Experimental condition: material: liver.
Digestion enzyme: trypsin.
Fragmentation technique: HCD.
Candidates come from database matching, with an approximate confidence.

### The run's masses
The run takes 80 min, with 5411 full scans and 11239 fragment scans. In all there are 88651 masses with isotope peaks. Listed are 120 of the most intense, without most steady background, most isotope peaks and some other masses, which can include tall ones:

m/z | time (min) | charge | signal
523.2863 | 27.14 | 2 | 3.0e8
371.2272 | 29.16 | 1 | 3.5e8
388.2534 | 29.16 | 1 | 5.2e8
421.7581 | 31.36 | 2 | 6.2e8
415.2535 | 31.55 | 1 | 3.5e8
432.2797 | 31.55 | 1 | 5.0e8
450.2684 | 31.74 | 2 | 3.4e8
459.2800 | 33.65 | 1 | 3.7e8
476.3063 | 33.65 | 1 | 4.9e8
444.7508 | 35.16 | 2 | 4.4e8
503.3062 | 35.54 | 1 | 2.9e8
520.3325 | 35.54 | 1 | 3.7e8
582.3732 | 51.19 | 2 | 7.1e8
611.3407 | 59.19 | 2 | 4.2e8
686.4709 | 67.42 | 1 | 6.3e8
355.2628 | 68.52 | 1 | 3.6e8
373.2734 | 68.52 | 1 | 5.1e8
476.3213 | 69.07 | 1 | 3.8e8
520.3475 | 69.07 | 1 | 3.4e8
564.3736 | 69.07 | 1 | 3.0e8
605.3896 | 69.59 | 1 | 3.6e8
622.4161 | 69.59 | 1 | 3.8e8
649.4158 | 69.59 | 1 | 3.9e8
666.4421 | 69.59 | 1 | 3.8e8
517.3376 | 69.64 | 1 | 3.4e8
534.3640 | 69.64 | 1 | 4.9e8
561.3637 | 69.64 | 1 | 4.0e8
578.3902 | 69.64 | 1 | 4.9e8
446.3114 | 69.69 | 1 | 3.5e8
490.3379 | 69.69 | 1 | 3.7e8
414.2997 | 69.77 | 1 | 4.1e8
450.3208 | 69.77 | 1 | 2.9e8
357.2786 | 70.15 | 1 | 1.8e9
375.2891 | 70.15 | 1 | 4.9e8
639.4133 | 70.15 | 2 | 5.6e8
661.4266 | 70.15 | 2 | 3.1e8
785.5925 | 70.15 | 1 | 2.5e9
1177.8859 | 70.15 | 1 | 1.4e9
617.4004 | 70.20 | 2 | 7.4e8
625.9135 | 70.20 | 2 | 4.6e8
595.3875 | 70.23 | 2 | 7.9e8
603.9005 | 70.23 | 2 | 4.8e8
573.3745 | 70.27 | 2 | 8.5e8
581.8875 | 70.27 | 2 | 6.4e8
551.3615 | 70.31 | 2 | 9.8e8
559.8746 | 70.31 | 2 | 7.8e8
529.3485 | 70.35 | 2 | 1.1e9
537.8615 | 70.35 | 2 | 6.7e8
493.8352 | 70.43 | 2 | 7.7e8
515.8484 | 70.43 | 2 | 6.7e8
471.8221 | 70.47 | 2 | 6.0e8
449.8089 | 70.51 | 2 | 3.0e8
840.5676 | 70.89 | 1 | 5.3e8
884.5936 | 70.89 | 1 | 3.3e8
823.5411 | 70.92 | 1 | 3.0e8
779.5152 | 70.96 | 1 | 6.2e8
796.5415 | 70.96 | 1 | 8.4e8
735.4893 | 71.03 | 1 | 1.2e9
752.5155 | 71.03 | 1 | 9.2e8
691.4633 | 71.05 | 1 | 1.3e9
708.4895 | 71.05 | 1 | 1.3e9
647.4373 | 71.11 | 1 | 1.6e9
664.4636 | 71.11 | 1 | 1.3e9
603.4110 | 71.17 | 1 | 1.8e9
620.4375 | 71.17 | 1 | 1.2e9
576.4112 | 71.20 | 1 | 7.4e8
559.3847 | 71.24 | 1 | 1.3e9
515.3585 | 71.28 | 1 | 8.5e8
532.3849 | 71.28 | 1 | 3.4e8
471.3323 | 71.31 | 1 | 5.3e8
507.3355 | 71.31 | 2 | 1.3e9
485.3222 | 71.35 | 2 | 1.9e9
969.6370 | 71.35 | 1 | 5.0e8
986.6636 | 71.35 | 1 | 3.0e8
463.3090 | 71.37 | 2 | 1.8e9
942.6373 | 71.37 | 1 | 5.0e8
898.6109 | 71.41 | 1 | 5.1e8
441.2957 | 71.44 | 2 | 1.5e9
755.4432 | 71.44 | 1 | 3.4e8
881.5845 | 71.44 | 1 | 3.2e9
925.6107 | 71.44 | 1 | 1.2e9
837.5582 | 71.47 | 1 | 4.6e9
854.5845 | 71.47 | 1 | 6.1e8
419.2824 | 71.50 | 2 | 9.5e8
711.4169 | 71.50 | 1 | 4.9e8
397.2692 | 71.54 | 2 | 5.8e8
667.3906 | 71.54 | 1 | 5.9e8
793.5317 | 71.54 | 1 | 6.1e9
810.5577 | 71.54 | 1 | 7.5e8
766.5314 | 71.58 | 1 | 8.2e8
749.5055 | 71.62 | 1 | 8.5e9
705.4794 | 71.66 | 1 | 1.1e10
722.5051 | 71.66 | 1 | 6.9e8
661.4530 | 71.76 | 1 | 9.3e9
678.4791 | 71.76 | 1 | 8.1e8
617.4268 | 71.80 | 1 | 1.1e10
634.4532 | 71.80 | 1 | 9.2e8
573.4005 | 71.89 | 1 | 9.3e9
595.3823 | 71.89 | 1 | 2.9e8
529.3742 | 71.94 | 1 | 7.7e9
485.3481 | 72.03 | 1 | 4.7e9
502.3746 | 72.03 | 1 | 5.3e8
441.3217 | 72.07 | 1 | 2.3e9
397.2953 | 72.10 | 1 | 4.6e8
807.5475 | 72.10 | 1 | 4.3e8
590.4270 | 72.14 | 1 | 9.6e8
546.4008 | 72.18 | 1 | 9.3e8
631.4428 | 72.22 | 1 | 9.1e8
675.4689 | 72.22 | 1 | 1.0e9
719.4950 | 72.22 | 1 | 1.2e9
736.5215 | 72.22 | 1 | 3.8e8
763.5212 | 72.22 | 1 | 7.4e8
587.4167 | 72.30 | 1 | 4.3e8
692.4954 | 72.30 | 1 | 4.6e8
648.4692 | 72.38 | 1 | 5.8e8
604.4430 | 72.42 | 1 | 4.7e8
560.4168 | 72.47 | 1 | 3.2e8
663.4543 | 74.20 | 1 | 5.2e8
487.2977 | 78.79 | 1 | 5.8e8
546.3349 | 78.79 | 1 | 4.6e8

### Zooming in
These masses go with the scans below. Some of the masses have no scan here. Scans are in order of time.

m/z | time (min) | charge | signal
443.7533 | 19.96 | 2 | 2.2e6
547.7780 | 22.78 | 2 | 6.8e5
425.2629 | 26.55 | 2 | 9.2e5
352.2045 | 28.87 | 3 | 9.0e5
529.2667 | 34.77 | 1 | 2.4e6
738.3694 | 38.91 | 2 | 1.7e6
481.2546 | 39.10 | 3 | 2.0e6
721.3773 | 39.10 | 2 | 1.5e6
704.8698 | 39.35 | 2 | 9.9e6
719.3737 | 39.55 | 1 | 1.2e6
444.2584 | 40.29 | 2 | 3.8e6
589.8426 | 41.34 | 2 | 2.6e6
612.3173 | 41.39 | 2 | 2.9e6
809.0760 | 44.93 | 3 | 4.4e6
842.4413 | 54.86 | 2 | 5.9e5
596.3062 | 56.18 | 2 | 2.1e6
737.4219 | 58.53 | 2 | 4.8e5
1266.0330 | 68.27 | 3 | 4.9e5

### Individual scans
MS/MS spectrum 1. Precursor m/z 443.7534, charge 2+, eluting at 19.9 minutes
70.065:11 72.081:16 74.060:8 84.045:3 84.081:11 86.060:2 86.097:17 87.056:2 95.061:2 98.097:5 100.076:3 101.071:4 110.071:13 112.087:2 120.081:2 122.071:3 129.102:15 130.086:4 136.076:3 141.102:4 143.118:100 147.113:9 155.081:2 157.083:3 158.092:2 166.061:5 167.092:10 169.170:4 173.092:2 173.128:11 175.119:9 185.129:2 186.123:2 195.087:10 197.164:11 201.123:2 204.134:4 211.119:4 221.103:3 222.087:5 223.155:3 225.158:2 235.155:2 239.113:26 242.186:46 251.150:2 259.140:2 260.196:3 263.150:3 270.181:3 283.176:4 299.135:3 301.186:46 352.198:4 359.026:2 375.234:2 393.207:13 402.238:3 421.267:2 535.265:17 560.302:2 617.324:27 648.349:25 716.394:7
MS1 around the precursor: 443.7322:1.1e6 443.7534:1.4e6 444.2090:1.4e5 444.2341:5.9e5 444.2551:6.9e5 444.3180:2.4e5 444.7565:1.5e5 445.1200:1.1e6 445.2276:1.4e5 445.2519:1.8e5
Ion assignments: 143.118 (a1), 301.186 (y3), 242.186 (a2), 617.324 (y7), 86.097 (immonium L/I), 72.081 (immonium V), 129.102 (y1-H2O), 84.081 (immonium K-NH3), 70.065 (immonium P), 147.113 (y1), 74.060 (immonium T), 716.394 (y8), 204.134 (y2), 283.176 (y3-H2O), 130.086 (y1-NH3), 270.181 (b2), 402.238 (y4), 155.081 (internal PG), 186.123 (y2-H2O), 560.302 (y6)
Interpretation: [Carbamidomethyl]-LVGGTTPGK - 90%

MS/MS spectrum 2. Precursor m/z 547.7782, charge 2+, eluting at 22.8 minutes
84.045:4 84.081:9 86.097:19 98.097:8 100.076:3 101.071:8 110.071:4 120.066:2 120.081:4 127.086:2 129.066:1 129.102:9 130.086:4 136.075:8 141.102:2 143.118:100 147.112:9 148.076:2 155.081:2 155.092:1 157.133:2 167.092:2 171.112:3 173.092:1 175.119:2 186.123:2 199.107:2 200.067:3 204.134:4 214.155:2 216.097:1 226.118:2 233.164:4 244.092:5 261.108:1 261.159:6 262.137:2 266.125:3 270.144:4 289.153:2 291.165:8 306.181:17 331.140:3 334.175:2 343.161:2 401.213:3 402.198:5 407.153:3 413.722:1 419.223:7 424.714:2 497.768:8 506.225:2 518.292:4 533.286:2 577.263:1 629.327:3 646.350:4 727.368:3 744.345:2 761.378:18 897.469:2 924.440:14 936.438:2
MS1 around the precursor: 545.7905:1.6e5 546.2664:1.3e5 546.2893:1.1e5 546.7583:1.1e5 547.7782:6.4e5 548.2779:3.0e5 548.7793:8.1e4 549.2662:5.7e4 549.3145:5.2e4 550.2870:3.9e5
Ion assignments: 143.118 (a1), 86.097 (immonium L/I), 761.378 (y7), 306.181 (a2), 924.440 (y8), 84.081 (immonium K-NH3), 129.102 (y1-H2O), 147.112 (y1), 136.075 (immonium Y), 101.071 (immonium Q), 291.165 (y3), 419.223 (y4), 244.092 (internal DQ), 402.198 (y4-NH3), 646.350 (y6), 130.086 (y1-NH3), 204.134 (y2), 518.292 (y5), 84.045 (immonium Q-NH3), 629.327 (y6-NH3), 171.112 (b1), 401.213 (y4-H2O), 407.153 (internal YDQ), 343.161 (internal DQV), 744.345 (y7-NH3), 506.225 (internal YDQV), 334.175 (b2), 186.123 (y2-H2O), 216.097 (internal QS), 577.263 (b4)
Interpretation: [Carbamidomethyl]-IYDQVQSGK - 85%

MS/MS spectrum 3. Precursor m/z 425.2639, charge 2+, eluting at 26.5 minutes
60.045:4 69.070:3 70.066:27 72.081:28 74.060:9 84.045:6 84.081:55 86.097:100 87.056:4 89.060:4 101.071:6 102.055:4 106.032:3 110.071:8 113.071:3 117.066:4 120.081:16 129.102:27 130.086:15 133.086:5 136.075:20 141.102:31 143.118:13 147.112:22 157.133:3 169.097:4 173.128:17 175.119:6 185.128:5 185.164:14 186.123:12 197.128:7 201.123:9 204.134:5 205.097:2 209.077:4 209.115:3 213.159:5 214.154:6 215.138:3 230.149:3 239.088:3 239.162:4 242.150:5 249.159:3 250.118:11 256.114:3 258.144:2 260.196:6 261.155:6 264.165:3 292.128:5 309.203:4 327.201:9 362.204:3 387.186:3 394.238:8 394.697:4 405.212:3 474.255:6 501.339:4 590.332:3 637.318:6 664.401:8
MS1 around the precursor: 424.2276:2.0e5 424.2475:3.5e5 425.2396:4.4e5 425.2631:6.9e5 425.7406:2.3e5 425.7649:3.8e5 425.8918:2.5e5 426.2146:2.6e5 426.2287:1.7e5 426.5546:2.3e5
Ion assignments: 86.097 (immonium L/I), 84.081 (immonium K-NH3), 129.102 (y1-H2O), 147.112 (y1), 136.075 (immonium Y), 130.086 (y1-NH3), 186.123 (b1), 664.401 (y6), 260.196 (y2), 292.128 (internal YGA), 242.150 (internal GAL), 501.339 (y5), 405.212 (internal YGAL), 590.332 (b5)
Interpretation: [Carbamidomethyl]-KYGALLK - 45%

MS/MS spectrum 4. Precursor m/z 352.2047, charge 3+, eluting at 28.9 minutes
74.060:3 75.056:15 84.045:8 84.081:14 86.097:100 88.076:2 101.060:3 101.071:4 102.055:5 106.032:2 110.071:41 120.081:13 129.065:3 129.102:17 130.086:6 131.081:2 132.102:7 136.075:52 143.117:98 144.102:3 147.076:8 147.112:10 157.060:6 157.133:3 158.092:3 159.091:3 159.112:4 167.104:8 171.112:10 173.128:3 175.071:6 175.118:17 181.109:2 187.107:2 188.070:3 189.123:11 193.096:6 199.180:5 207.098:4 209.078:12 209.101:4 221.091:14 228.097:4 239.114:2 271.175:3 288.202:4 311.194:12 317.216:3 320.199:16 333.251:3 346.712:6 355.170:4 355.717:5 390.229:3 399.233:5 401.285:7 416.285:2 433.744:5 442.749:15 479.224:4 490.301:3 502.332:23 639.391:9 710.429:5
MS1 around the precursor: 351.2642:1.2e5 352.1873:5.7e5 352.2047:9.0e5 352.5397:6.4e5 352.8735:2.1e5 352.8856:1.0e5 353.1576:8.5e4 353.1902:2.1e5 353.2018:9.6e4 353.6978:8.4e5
Ion assignments: 86.097 (immonium L/I), 143.117 (a2), 110.071 (immonium H), 502.332 (y4), 175.118 (y1), 320.199 (y5^2+), 442.749 (y8^2+), 311.194 (y5-H2O^2+), 171.112 (b2), 639.391 (y5), 147.076 (internal SS-CO), 401.285 (y3), 175.071 (internal SS), 157.060 (internal SS-H2O), 346.712 (y6-H2O^2+), 399.233 (y7^2+), 355.717 (y6^2+), 433.744 (y8-H2O^2+), 710.429 (y6), 288.202 (y2), 209.101 (internal AH), 158.092 (y1-NH3), 74.060 (immonium T), 390.229 (y7-H2O^2+), 271.175 (y2-NH3), 239.114 (internal HT), 181.109 (internal AH-CO)
Interpretation: GISSAHTLLR - 99%

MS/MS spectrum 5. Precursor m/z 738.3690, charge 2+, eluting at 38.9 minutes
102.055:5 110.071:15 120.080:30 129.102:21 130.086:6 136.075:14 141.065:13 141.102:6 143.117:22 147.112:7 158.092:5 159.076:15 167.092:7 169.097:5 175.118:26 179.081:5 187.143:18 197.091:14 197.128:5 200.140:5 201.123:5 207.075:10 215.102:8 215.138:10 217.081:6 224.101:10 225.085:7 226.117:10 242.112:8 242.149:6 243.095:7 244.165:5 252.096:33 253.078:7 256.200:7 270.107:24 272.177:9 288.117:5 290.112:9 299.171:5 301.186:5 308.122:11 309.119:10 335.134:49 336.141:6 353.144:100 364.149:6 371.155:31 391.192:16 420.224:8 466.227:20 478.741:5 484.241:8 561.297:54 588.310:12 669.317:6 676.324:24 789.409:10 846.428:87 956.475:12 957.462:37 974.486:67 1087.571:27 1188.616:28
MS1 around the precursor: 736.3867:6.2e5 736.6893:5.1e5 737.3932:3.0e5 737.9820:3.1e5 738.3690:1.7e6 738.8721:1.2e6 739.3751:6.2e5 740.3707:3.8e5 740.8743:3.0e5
Ion assignments: 846.428 (y8), 974.486 (y9), 561.297 (y5), 957.462 (y9-NH3), 371.155 (b3-H2O), 1188.616 (y11), 1087.571 (y10), 175.118 (y1), 270.107 (b2-H2O), 676.324 (y6), 187.143 (internal TI-CO), 391.192 (y3), 159.076 (a1), 956.475 (y9-H2O), 789.409 (y7), 215.138 (internal TI), 484.241 (b4-H2O), 242.149 (internal IQ), 217.081 (internal SE), 669.317 (b6-H2O), 201.123 (internal LS), 478.741 (y9-H2O^2+), 299.171 (internal IQG), 158.092 (y1-NH3), 102.055 (immonium E), 197.128 (internal TI-H2O), 288.117 (b2)
Interpretation: [Carbamidomethyl]-ETTIQGLDGLSER - 65%

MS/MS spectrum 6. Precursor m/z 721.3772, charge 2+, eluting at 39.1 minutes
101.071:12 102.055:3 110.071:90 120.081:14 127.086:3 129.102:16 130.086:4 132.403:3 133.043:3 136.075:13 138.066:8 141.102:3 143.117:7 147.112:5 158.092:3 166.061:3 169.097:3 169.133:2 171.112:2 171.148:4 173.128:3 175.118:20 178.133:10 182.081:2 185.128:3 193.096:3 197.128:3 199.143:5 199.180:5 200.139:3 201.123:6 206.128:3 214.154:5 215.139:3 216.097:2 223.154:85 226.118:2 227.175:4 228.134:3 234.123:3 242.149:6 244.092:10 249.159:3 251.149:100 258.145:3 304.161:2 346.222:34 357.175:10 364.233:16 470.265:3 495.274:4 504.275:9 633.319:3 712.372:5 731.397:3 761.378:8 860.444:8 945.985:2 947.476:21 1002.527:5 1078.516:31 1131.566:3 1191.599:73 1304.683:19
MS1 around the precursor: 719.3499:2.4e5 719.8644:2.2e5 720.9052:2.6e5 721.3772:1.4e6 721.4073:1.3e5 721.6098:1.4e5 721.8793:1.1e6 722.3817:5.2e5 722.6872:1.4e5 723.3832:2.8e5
Ion assignments: 251.149 (b2), 110.071 (immonium H), 223.154 (a2), 1191.599 (y10), 346.222 (b3-H2O), 1078.516 (y9), 947.476 (y8), 175.118 (y1), 1304.683 (y11), 364.233 (b3), 101.071 (immonium Q), 357.175 (internal VQE), 504.275 (y4), 860.444 (y7), 761.378 (y6), 201.123 (internal SL), 199.180 (internal LL-CO), 712.372 (p-H2O^2+), 495.274 (b4), 227.175 (internal LL), 228.134 (internal VQ), 102.055 (immonium E), 173.128 (internal SL-CO), 158.092 (y1-NH3), 633.319 (y5), 200.139 (internal VQ-CO), 304.161 (y2)
Interpretation: HLLMSVQESLER - 99%

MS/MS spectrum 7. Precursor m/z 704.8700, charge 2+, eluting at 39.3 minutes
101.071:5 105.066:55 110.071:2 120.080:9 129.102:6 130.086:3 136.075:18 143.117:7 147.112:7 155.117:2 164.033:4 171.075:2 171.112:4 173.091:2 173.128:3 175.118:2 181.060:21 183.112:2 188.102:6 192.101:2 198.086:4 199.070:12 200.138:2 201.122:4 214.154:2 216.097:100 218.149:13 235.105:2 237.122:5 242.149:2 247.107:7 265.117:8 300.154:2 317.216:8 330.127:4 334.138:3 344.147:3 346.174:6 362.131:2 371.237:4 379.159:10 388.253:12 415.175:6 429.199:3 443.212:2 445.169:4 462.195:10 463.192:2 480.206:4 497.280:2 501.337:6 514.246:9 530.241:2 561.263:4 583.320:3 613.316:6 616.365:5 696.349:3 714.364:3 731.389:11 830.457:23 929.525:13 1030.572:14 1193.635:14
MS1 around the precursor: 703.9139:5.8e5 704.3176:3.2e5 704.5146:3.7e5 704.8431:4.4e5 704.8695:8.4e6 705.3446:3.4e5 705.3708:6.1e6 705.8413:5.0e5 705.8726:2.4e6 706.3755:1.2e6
Ion assignments: 216.097 (b2), 830.457 (y8), 136.075 (immonium Y), 1030.572 (y10), 1193.635 (y11), 929.525 (y9), 218.149 (y2), 199.070 (b2-NH3), 388.253 (y4), 731.389 (y7), 462.195 (b4-H2O), 379.159 (b3), 317.216 (y3), 265.117 (internal YT), 147.112 (y1), 143.117 (internal AV-CO), 247.107 (internal YT-H2O), 129.102 (y1-H2O), 501.337 (y5), 188.102 (a2), 237.122 (internal YT-CO), 101.071 (immonium Q), 616.365 (y6), 201.122 (y2-NH3), 198.086 (b2-H2O), 171.112 (internal AV), 330.127 (internal VDD), 480.206 (b4), 561.263 (b5-H2O), 696.349 (p-NH3^2+), 130.086 (y1-NH3), 714.364 (y7-NH3), 429.199 (internal VVDD), 300.154 (internal DIA), 443.212 (internal VDDI), 200.138 (y2-H2O), 362.131 (b3-NH3), 242.149 (internal AVA)
Interpretation: SQYTVVDDIAVAK - 99%

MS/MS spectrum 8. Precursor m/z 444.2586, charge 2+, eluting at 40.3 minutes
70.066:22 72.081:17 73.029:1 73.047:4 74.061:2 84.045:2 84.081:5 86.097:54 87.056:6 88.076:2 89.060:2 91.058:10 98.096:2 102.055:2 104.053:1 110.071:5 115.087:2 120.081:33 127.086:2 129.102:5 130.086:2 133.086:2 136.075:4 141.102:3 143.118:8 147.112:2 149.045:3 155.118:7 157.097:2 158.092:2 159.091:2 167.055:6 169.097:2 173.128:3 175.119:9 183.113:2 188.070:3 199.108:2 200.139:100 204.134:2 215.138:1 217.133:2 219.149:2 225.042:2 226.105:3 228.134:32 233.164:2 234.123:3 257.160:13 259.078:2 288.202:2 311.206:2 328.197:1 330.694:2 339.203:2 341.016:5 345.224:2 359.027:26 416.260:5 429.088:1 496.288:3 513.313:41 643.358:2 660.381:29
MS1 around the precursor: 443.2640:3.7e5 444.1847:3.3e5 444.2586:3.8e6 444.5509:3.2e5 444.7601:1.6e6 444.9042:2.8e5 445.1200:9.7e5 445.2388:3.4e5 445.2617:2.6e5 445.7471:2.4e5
Ion assignments: 200.139 (a2), 86.097 (immonium L/I), 513.313 (y5), 120.081 (immonium F), 228.134 (b2), 660.381 (y6), 70.066 (immonium P), 257.160 (y5^2+), 175.119 (y1), 87.056 (a1), 416.260 (y4), 496.288 (y5-NH3), 141.102 (internal PA-CO), 643.358 (y6-NH3), 345.224 (y3), 169.097 (internal PA), 288.202 (y2), 339.203 (internal PAGI), 158.092 (y1-NH3), 330.694 (y6^2+), 328.197 (y3-NH3)
Interpretation: [Carbamidomethyl]-GLFPAGIR - 70%

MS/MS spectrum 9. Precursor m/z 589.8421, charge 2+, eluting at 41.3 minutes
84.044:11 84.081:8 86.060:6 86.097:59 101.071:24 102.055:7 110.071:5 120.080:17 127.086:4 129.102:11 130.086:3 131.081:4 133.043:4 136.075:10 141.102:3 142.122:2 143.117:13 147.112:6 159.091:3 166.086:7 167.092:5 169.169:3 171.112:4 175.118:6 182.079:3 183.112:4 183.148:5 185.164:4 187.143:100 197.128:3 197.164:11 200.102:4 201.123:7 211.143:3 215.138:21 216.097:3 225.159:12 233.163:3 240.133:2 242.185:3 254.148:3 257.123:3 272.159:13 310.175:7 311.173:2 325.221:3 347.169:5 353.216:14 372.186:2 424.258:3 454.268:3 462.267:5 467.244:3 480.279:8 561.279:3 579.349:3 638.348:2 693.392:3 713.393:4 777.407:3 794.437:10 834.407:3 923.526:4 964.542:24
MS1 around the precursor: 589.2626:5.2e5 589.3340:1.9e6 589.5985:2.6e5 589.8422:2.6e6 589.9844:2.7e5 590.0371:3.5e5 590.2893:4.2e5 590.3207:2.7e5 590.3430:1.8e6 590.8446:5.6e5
Ion assignments: 187.143 (a2), 86.097 (immonium L/I), 964.542 (y9), 215.138 (b2), 143.117 (internal LG-CO), 272.159 (b3), 129.102 (y1-H2O), 794.437 (y7), 136.075 (immonium Y), 480.279 (y4), 84.081 (immonium K-NH3), 310.175 (y2), 147.112 (y1), 462.267 (y4-H2O), 171.112 (internal LG), 254.148 (b3-H2O), 216.097 (internal TN), 693.392 (y6), 454.268 (y8^2+), 130.086 (y1-NH3), 777.407 (y7-NH3), 579.349 (y5), 197.128 (b2-H2O), 372.186 (internal TNVG)
Interpretation: TLGLTNVGIYK - 99%

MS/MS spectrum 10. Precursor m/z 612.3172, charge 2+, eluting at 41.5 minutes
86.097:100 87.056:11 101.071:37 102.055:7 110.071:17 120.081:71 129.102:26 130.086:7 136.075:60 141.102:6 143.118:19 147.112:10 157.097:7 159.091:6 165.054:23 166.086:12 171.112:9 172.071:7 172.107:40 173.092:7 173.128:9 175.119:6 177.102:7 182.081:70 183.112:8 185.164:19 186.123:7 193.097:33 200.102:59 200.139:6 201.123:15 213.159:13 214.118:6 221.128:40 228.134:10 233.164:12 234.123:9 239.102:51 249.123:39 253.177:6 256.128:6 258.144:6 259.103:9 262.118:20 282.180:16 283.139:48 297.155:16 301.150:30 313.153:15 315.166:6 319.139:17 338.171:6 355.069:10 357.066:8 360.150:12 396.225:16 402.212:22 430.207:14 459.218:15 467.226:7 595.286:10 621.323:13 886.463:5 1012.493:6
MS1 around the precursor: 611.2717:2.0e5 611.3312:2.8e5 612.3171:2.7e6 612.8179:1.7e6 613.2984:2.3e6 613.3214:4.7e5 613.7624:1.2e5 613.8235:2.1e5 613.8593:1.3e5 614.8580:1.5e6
Ion assignments: 86.097 (immonium L/I), 182.081 (y1), 136.075 (immonium Y), 239.102 (y2), 282.180 (b3-H2O), 201.123 (b2), 360.150 (internal TSGN), 87.056 (immonium N), 228.134 (internal VAG), 259.103 (internal SGN), 173.128 (a2), 183.112 (b2-H2O), 258.144 (internal SVA), 338.171 (y3), 315.166 (internal SVAG), 886.463 (b10)
Interpretation: ISVAGVTSGNVGY - 75%

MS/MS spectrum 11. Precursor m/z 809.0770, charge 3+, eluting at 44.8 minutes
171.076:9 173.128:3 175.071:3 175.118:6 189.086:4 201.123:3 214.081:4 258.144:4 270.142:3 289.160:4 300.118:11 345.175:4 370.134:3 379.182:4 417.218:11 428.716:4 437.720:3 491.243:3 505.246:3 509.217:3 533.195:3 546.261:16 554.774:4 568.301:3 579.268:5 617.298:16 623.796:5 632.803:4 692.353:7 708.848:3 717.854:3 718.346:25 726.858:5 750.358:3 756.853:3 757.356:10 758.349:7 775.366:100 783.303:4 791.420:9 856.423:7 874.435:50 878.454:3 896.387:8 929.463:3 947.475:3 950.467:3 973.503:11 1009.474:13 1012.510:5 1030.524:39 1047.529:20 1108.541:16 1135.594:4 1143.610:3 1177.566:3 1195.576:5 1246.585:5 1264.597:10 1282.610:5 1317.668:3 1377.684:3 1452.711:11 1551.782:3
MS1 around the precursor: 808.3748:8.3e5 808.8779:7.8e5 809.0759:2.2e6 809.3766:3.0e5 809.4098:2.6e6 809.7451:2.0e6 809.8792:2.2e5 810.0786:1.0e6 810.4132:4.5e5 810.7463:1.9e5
Ion assignments: 775.366 (y7), 874.435 (y8), 1030.524 (y10), 718.346 (y6), 617.298 (y5), 1108.541 (b10), 546.261 (y4), 1009.474 (b9), 300.118 (b3-H2O), 1452.711 (b14), 973.503 (y9), 417.218 (y3), 757.356 (y7-H2O), 1264.597 (b12-H2O), 171.076 (b2-H2O), 896.387 (b8), 692.353 (internal PC[Carbamidomethyl]AHLL), 856.423 (y8-H2O), 175.118 (y1), 1012.510 (y10-H2O), 1282.610 (b12), 579.268 (internal PC[Carbamidomethyl]AHL), 726.858 (b14^2+), 1195.576 (b11), 632.803 (b12-H2O^2+), 258.144 (internal SIG), 428.716 (y8-H2O^2+), 783.303 (b7), 289.160 (y2), 554.774 (b10^2+), 189.086 (b2), 379.182 (y7-H2O^2+), 345.175 (internal SSIG), 1551.782 (b15), 173.128 (internal SI-CO), 201.123 (internal SI), 717.854 (b14-H2O^2+), 1377.684 (b13-H2O), 1143.610 (y11), 175.071 (internal SS), 1317.668 (y13), 1177.566 (b11-H2O), 437.720 (y8^2+)
Interpretation: STEPC[Carbamidomethyl]AHLLVSSIGVVGTAEQNR - 99%

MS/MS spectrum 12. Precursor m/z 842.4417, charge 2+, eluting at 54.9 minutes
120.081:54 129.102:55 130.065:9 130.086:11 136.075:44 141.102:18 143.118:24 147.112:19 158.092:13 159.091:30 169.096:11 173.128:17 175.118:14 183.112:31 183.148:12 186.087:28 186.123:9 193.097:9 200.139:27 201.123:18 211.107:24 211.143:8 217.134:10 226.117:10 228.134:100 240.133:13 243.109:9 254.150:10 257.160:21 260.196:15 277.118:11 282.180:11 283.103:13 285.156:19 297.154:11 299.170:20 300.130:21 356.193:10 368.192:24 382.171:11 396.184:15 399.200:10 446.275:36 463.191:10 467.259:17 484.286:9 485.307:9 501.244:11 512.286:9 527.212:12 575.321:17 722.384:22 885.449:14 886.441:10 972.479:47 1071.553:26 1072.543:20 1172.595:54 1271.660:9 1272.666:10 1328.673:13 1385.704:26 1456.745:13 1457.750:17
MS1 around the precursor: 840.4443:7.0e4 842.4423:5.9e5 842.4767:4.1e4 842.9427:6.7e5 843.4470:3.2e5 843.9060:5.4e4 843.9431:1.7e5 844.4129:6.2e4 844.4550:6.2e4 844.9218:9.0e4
Ion assignments: 228.134 (b2), 129.102 (y1-H2O), 1172.595 (y9), 120.081 (immonium F), 972.479 (y7), 136.075 (immonium Y), 446.275 (y3), 183.112 (internal VT-H2O), 159.091 (immonium W), 186.087 (internal NA), 200.139 (a2), 1071.553 (y8), 1385.704 (y12), 211.107 (b2-NH3), 722.384 (y5), 300.130 (internal NAGG), 299.170 (b3), 147.112 (y1), 285.156 (internal AGGV), 201.123 (internal VT), 173.128 (internal VT-CO), 575.321 (y4), 1457.750 (y13 isotope), 260.196 (y2), 396.184 (b5-NH3), 885.449 (y6), 1328.673 (y11), 158.092 (internal NA-CO), 1456.745 (y13), 527.212 (internal SYFE), 130.086 (y1-NH3), 277.118 (internal FE), 1272.666 (y10 isotope), 356.193 (b4), 512.286 (b6), 1271.660 (y10), 484.286 (a6), 243.109 (internal NAG)
Interpretation: LNAGGVTVSYFEWLK - 99%

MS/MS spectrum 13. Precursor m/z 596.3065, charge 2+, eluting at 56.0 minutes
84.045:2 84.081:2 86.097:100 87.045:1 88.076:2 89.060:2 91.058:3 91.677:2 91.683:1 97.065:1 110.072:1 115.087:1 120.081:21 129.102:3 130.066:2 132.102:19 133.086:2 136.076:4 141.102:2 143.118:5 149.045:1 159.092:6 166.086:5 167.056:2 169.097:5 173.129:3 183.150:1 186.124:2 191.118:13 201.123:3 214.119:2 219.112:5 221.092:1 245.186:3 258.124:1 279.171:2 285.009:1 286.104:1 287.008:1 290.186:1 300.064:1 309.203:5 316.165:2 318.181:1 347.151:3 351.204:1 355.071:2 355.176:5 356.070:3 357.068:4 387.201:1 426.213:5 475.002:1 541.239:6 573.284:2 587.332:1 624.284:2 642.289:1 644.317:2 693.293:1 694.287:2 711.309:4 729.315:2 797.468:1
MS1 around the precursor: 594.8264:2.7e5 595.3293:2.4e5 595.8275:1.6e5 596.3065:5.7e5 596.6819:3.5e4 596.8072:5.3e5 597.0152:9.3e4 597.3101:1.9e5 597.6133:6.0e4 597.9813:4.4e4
Ion assignments: 86.097 (immonium L/I), 120.081 (immonium F), 132.102 (y1), 191.118 (a2), 159.092 (immonium W), 541.239 (internal PAWAD), 169.097 (internal PA), 355.176 (internal PAW), 219.112 (b2), 426.213 (internal PAWA), 245.186 (y2), 173.129 (internal SI-CO), 201.123 (internal SI), 316.165 (b3), 573.284 (b5), 141.102 (internal PA-CO), 644.317 (b6), 258.124 (internal AW), 642.289 (internal PAWADT), 387.201 (b4)
Interpretation: AFPAWADTSIL - 75%

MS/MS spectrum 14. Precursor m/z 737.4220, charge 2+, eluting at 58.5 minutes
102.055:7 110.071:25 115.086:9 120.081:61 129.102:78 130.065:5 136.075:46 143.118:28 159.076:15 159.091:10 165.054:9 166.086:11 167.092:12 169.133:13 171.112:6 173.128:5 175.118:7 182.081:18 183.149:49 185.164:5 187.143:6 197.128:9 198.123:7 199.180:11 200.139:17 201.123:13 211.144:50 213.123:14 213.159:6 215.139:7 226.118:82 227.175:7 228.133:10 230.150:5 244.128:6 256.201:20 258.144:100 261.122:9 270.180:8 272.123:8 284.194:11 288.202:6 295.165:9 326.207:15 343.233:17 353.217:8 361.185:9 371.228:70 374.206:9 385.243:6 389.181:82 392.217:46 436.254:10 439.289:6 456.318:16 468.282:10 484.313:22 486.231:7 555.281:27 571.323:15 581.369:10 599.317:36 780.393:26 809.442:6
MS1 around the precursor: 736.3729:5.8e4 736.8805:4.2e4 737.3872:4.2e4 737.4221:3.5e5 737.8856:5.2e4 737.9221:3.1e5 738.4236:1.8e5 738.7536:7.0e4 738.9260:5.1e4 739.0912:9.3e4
Ion assignments: 258.144 (b3), 389.181 (internal PQY), 371.228 (b4), 136.075 (immonium Y), 392.217 (y3), 599.317 (internal PIPQY), 555.281 (y4), 780.393 (y6), 484.313 (b5), 182.081 (y1), 343.233 (a4), 456.318 (a5), 159.076 (b2), 436.254 (internal PIPQ), 581.369 (b6), 374.206 (y3-H2O), 295.165 (y2), 270.180 (internal GVL), 353.217 (b4-H2O), 486.231 (internal PQYP), 230.150 (a3)
Interpretation: TGVLIPIPQYPLY - 99%

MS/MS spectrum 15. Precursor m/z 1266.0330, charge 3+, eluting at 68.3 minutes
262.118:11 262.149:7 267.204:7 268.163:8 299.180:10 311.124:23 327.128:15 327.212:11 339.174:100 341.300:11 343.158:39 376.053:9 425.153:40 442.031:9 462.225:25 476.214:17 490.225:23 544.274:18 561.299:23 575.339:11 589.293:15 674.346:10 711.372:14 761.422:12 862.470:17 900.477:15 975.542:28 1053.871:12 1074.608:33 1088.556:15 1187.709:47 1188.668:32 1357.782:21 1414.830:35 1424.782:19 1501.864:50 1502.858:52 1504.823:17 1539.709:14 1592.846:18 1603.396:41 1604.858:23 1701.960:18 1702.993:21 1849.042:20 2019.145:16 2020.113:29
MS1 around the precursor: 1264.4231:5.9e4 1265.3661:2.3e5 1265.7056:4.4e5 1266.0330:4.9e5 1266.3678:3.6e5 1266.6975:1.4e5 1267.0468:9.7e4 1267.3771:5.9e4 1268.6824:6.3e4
Ion assignments: 1502.858 (y14 isotope), 1501.864 (y14), 1187.709 (y10), 1603.396 (y30^2+), 343.158 (b3), 1414.830 (y13), 561.299 (a5), 490.225 (b4), 1849.042 (y17), 1701.960 (y16), 862.470 (y7), 2019.145 (y19), 589.293 (b5), 327.128 (internal PND), 761.422 (y6), 262.149 (y2)
Interpretation: LDNFVPNDLPTSHILVGLFSISGGLIVITWLLSSR isolated at M+2 - 80%; or LDNFVPN[Deamidated]DLPTSHILVGLFSISGGLIVITWLLSSR isolated at M+1 - 5%

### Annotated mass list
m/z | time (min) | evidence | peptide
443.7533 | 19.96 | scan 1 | [Carbamidomethyl]-LVGGTTPGK
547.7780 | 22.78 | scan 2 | [Carbamidomethyl]-IYDQVQSGK
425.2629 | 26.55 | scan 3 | [Carbamidomethyl]-KYGALLK (only a guess)
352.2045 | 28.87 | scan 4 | GISSAHTLLR
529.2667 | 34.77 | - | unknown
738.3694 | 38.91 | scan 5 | [Carbamidomethyl]-ETTIQGLDGLSER (uncertain)
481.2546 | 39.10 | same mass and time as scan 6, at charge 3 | HLLMSVQESLER
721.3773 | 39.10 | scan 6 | HLLMSVQESLER
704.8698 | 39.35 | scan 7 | SQYTVVDDIAVAK
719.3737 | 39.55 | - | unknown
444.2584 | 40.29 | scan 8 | [Carbamidomethyl]-GLFPAGIR (uncertain)
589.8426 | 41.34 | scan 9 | TLGLTNVGIYK
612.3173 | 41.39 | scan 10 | ISVAGVTSGNVGY (uncertain)
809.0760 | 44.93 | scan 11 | STEPC[Carbamidomethyl]AHLLVSSIGVVGTAEQNR
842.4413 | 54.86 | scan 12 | LNAGGVTVSYFEWLK
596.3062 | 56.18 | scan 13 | AFPAWADTSIL (uncertain)
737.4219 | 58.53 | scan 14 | TGVLIPIPQYPLY
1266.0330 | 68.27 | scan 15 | LDNFVPNDLPTSHILVGLFSISGGLIVITWLLSSR isolated at M+2 (uncertain)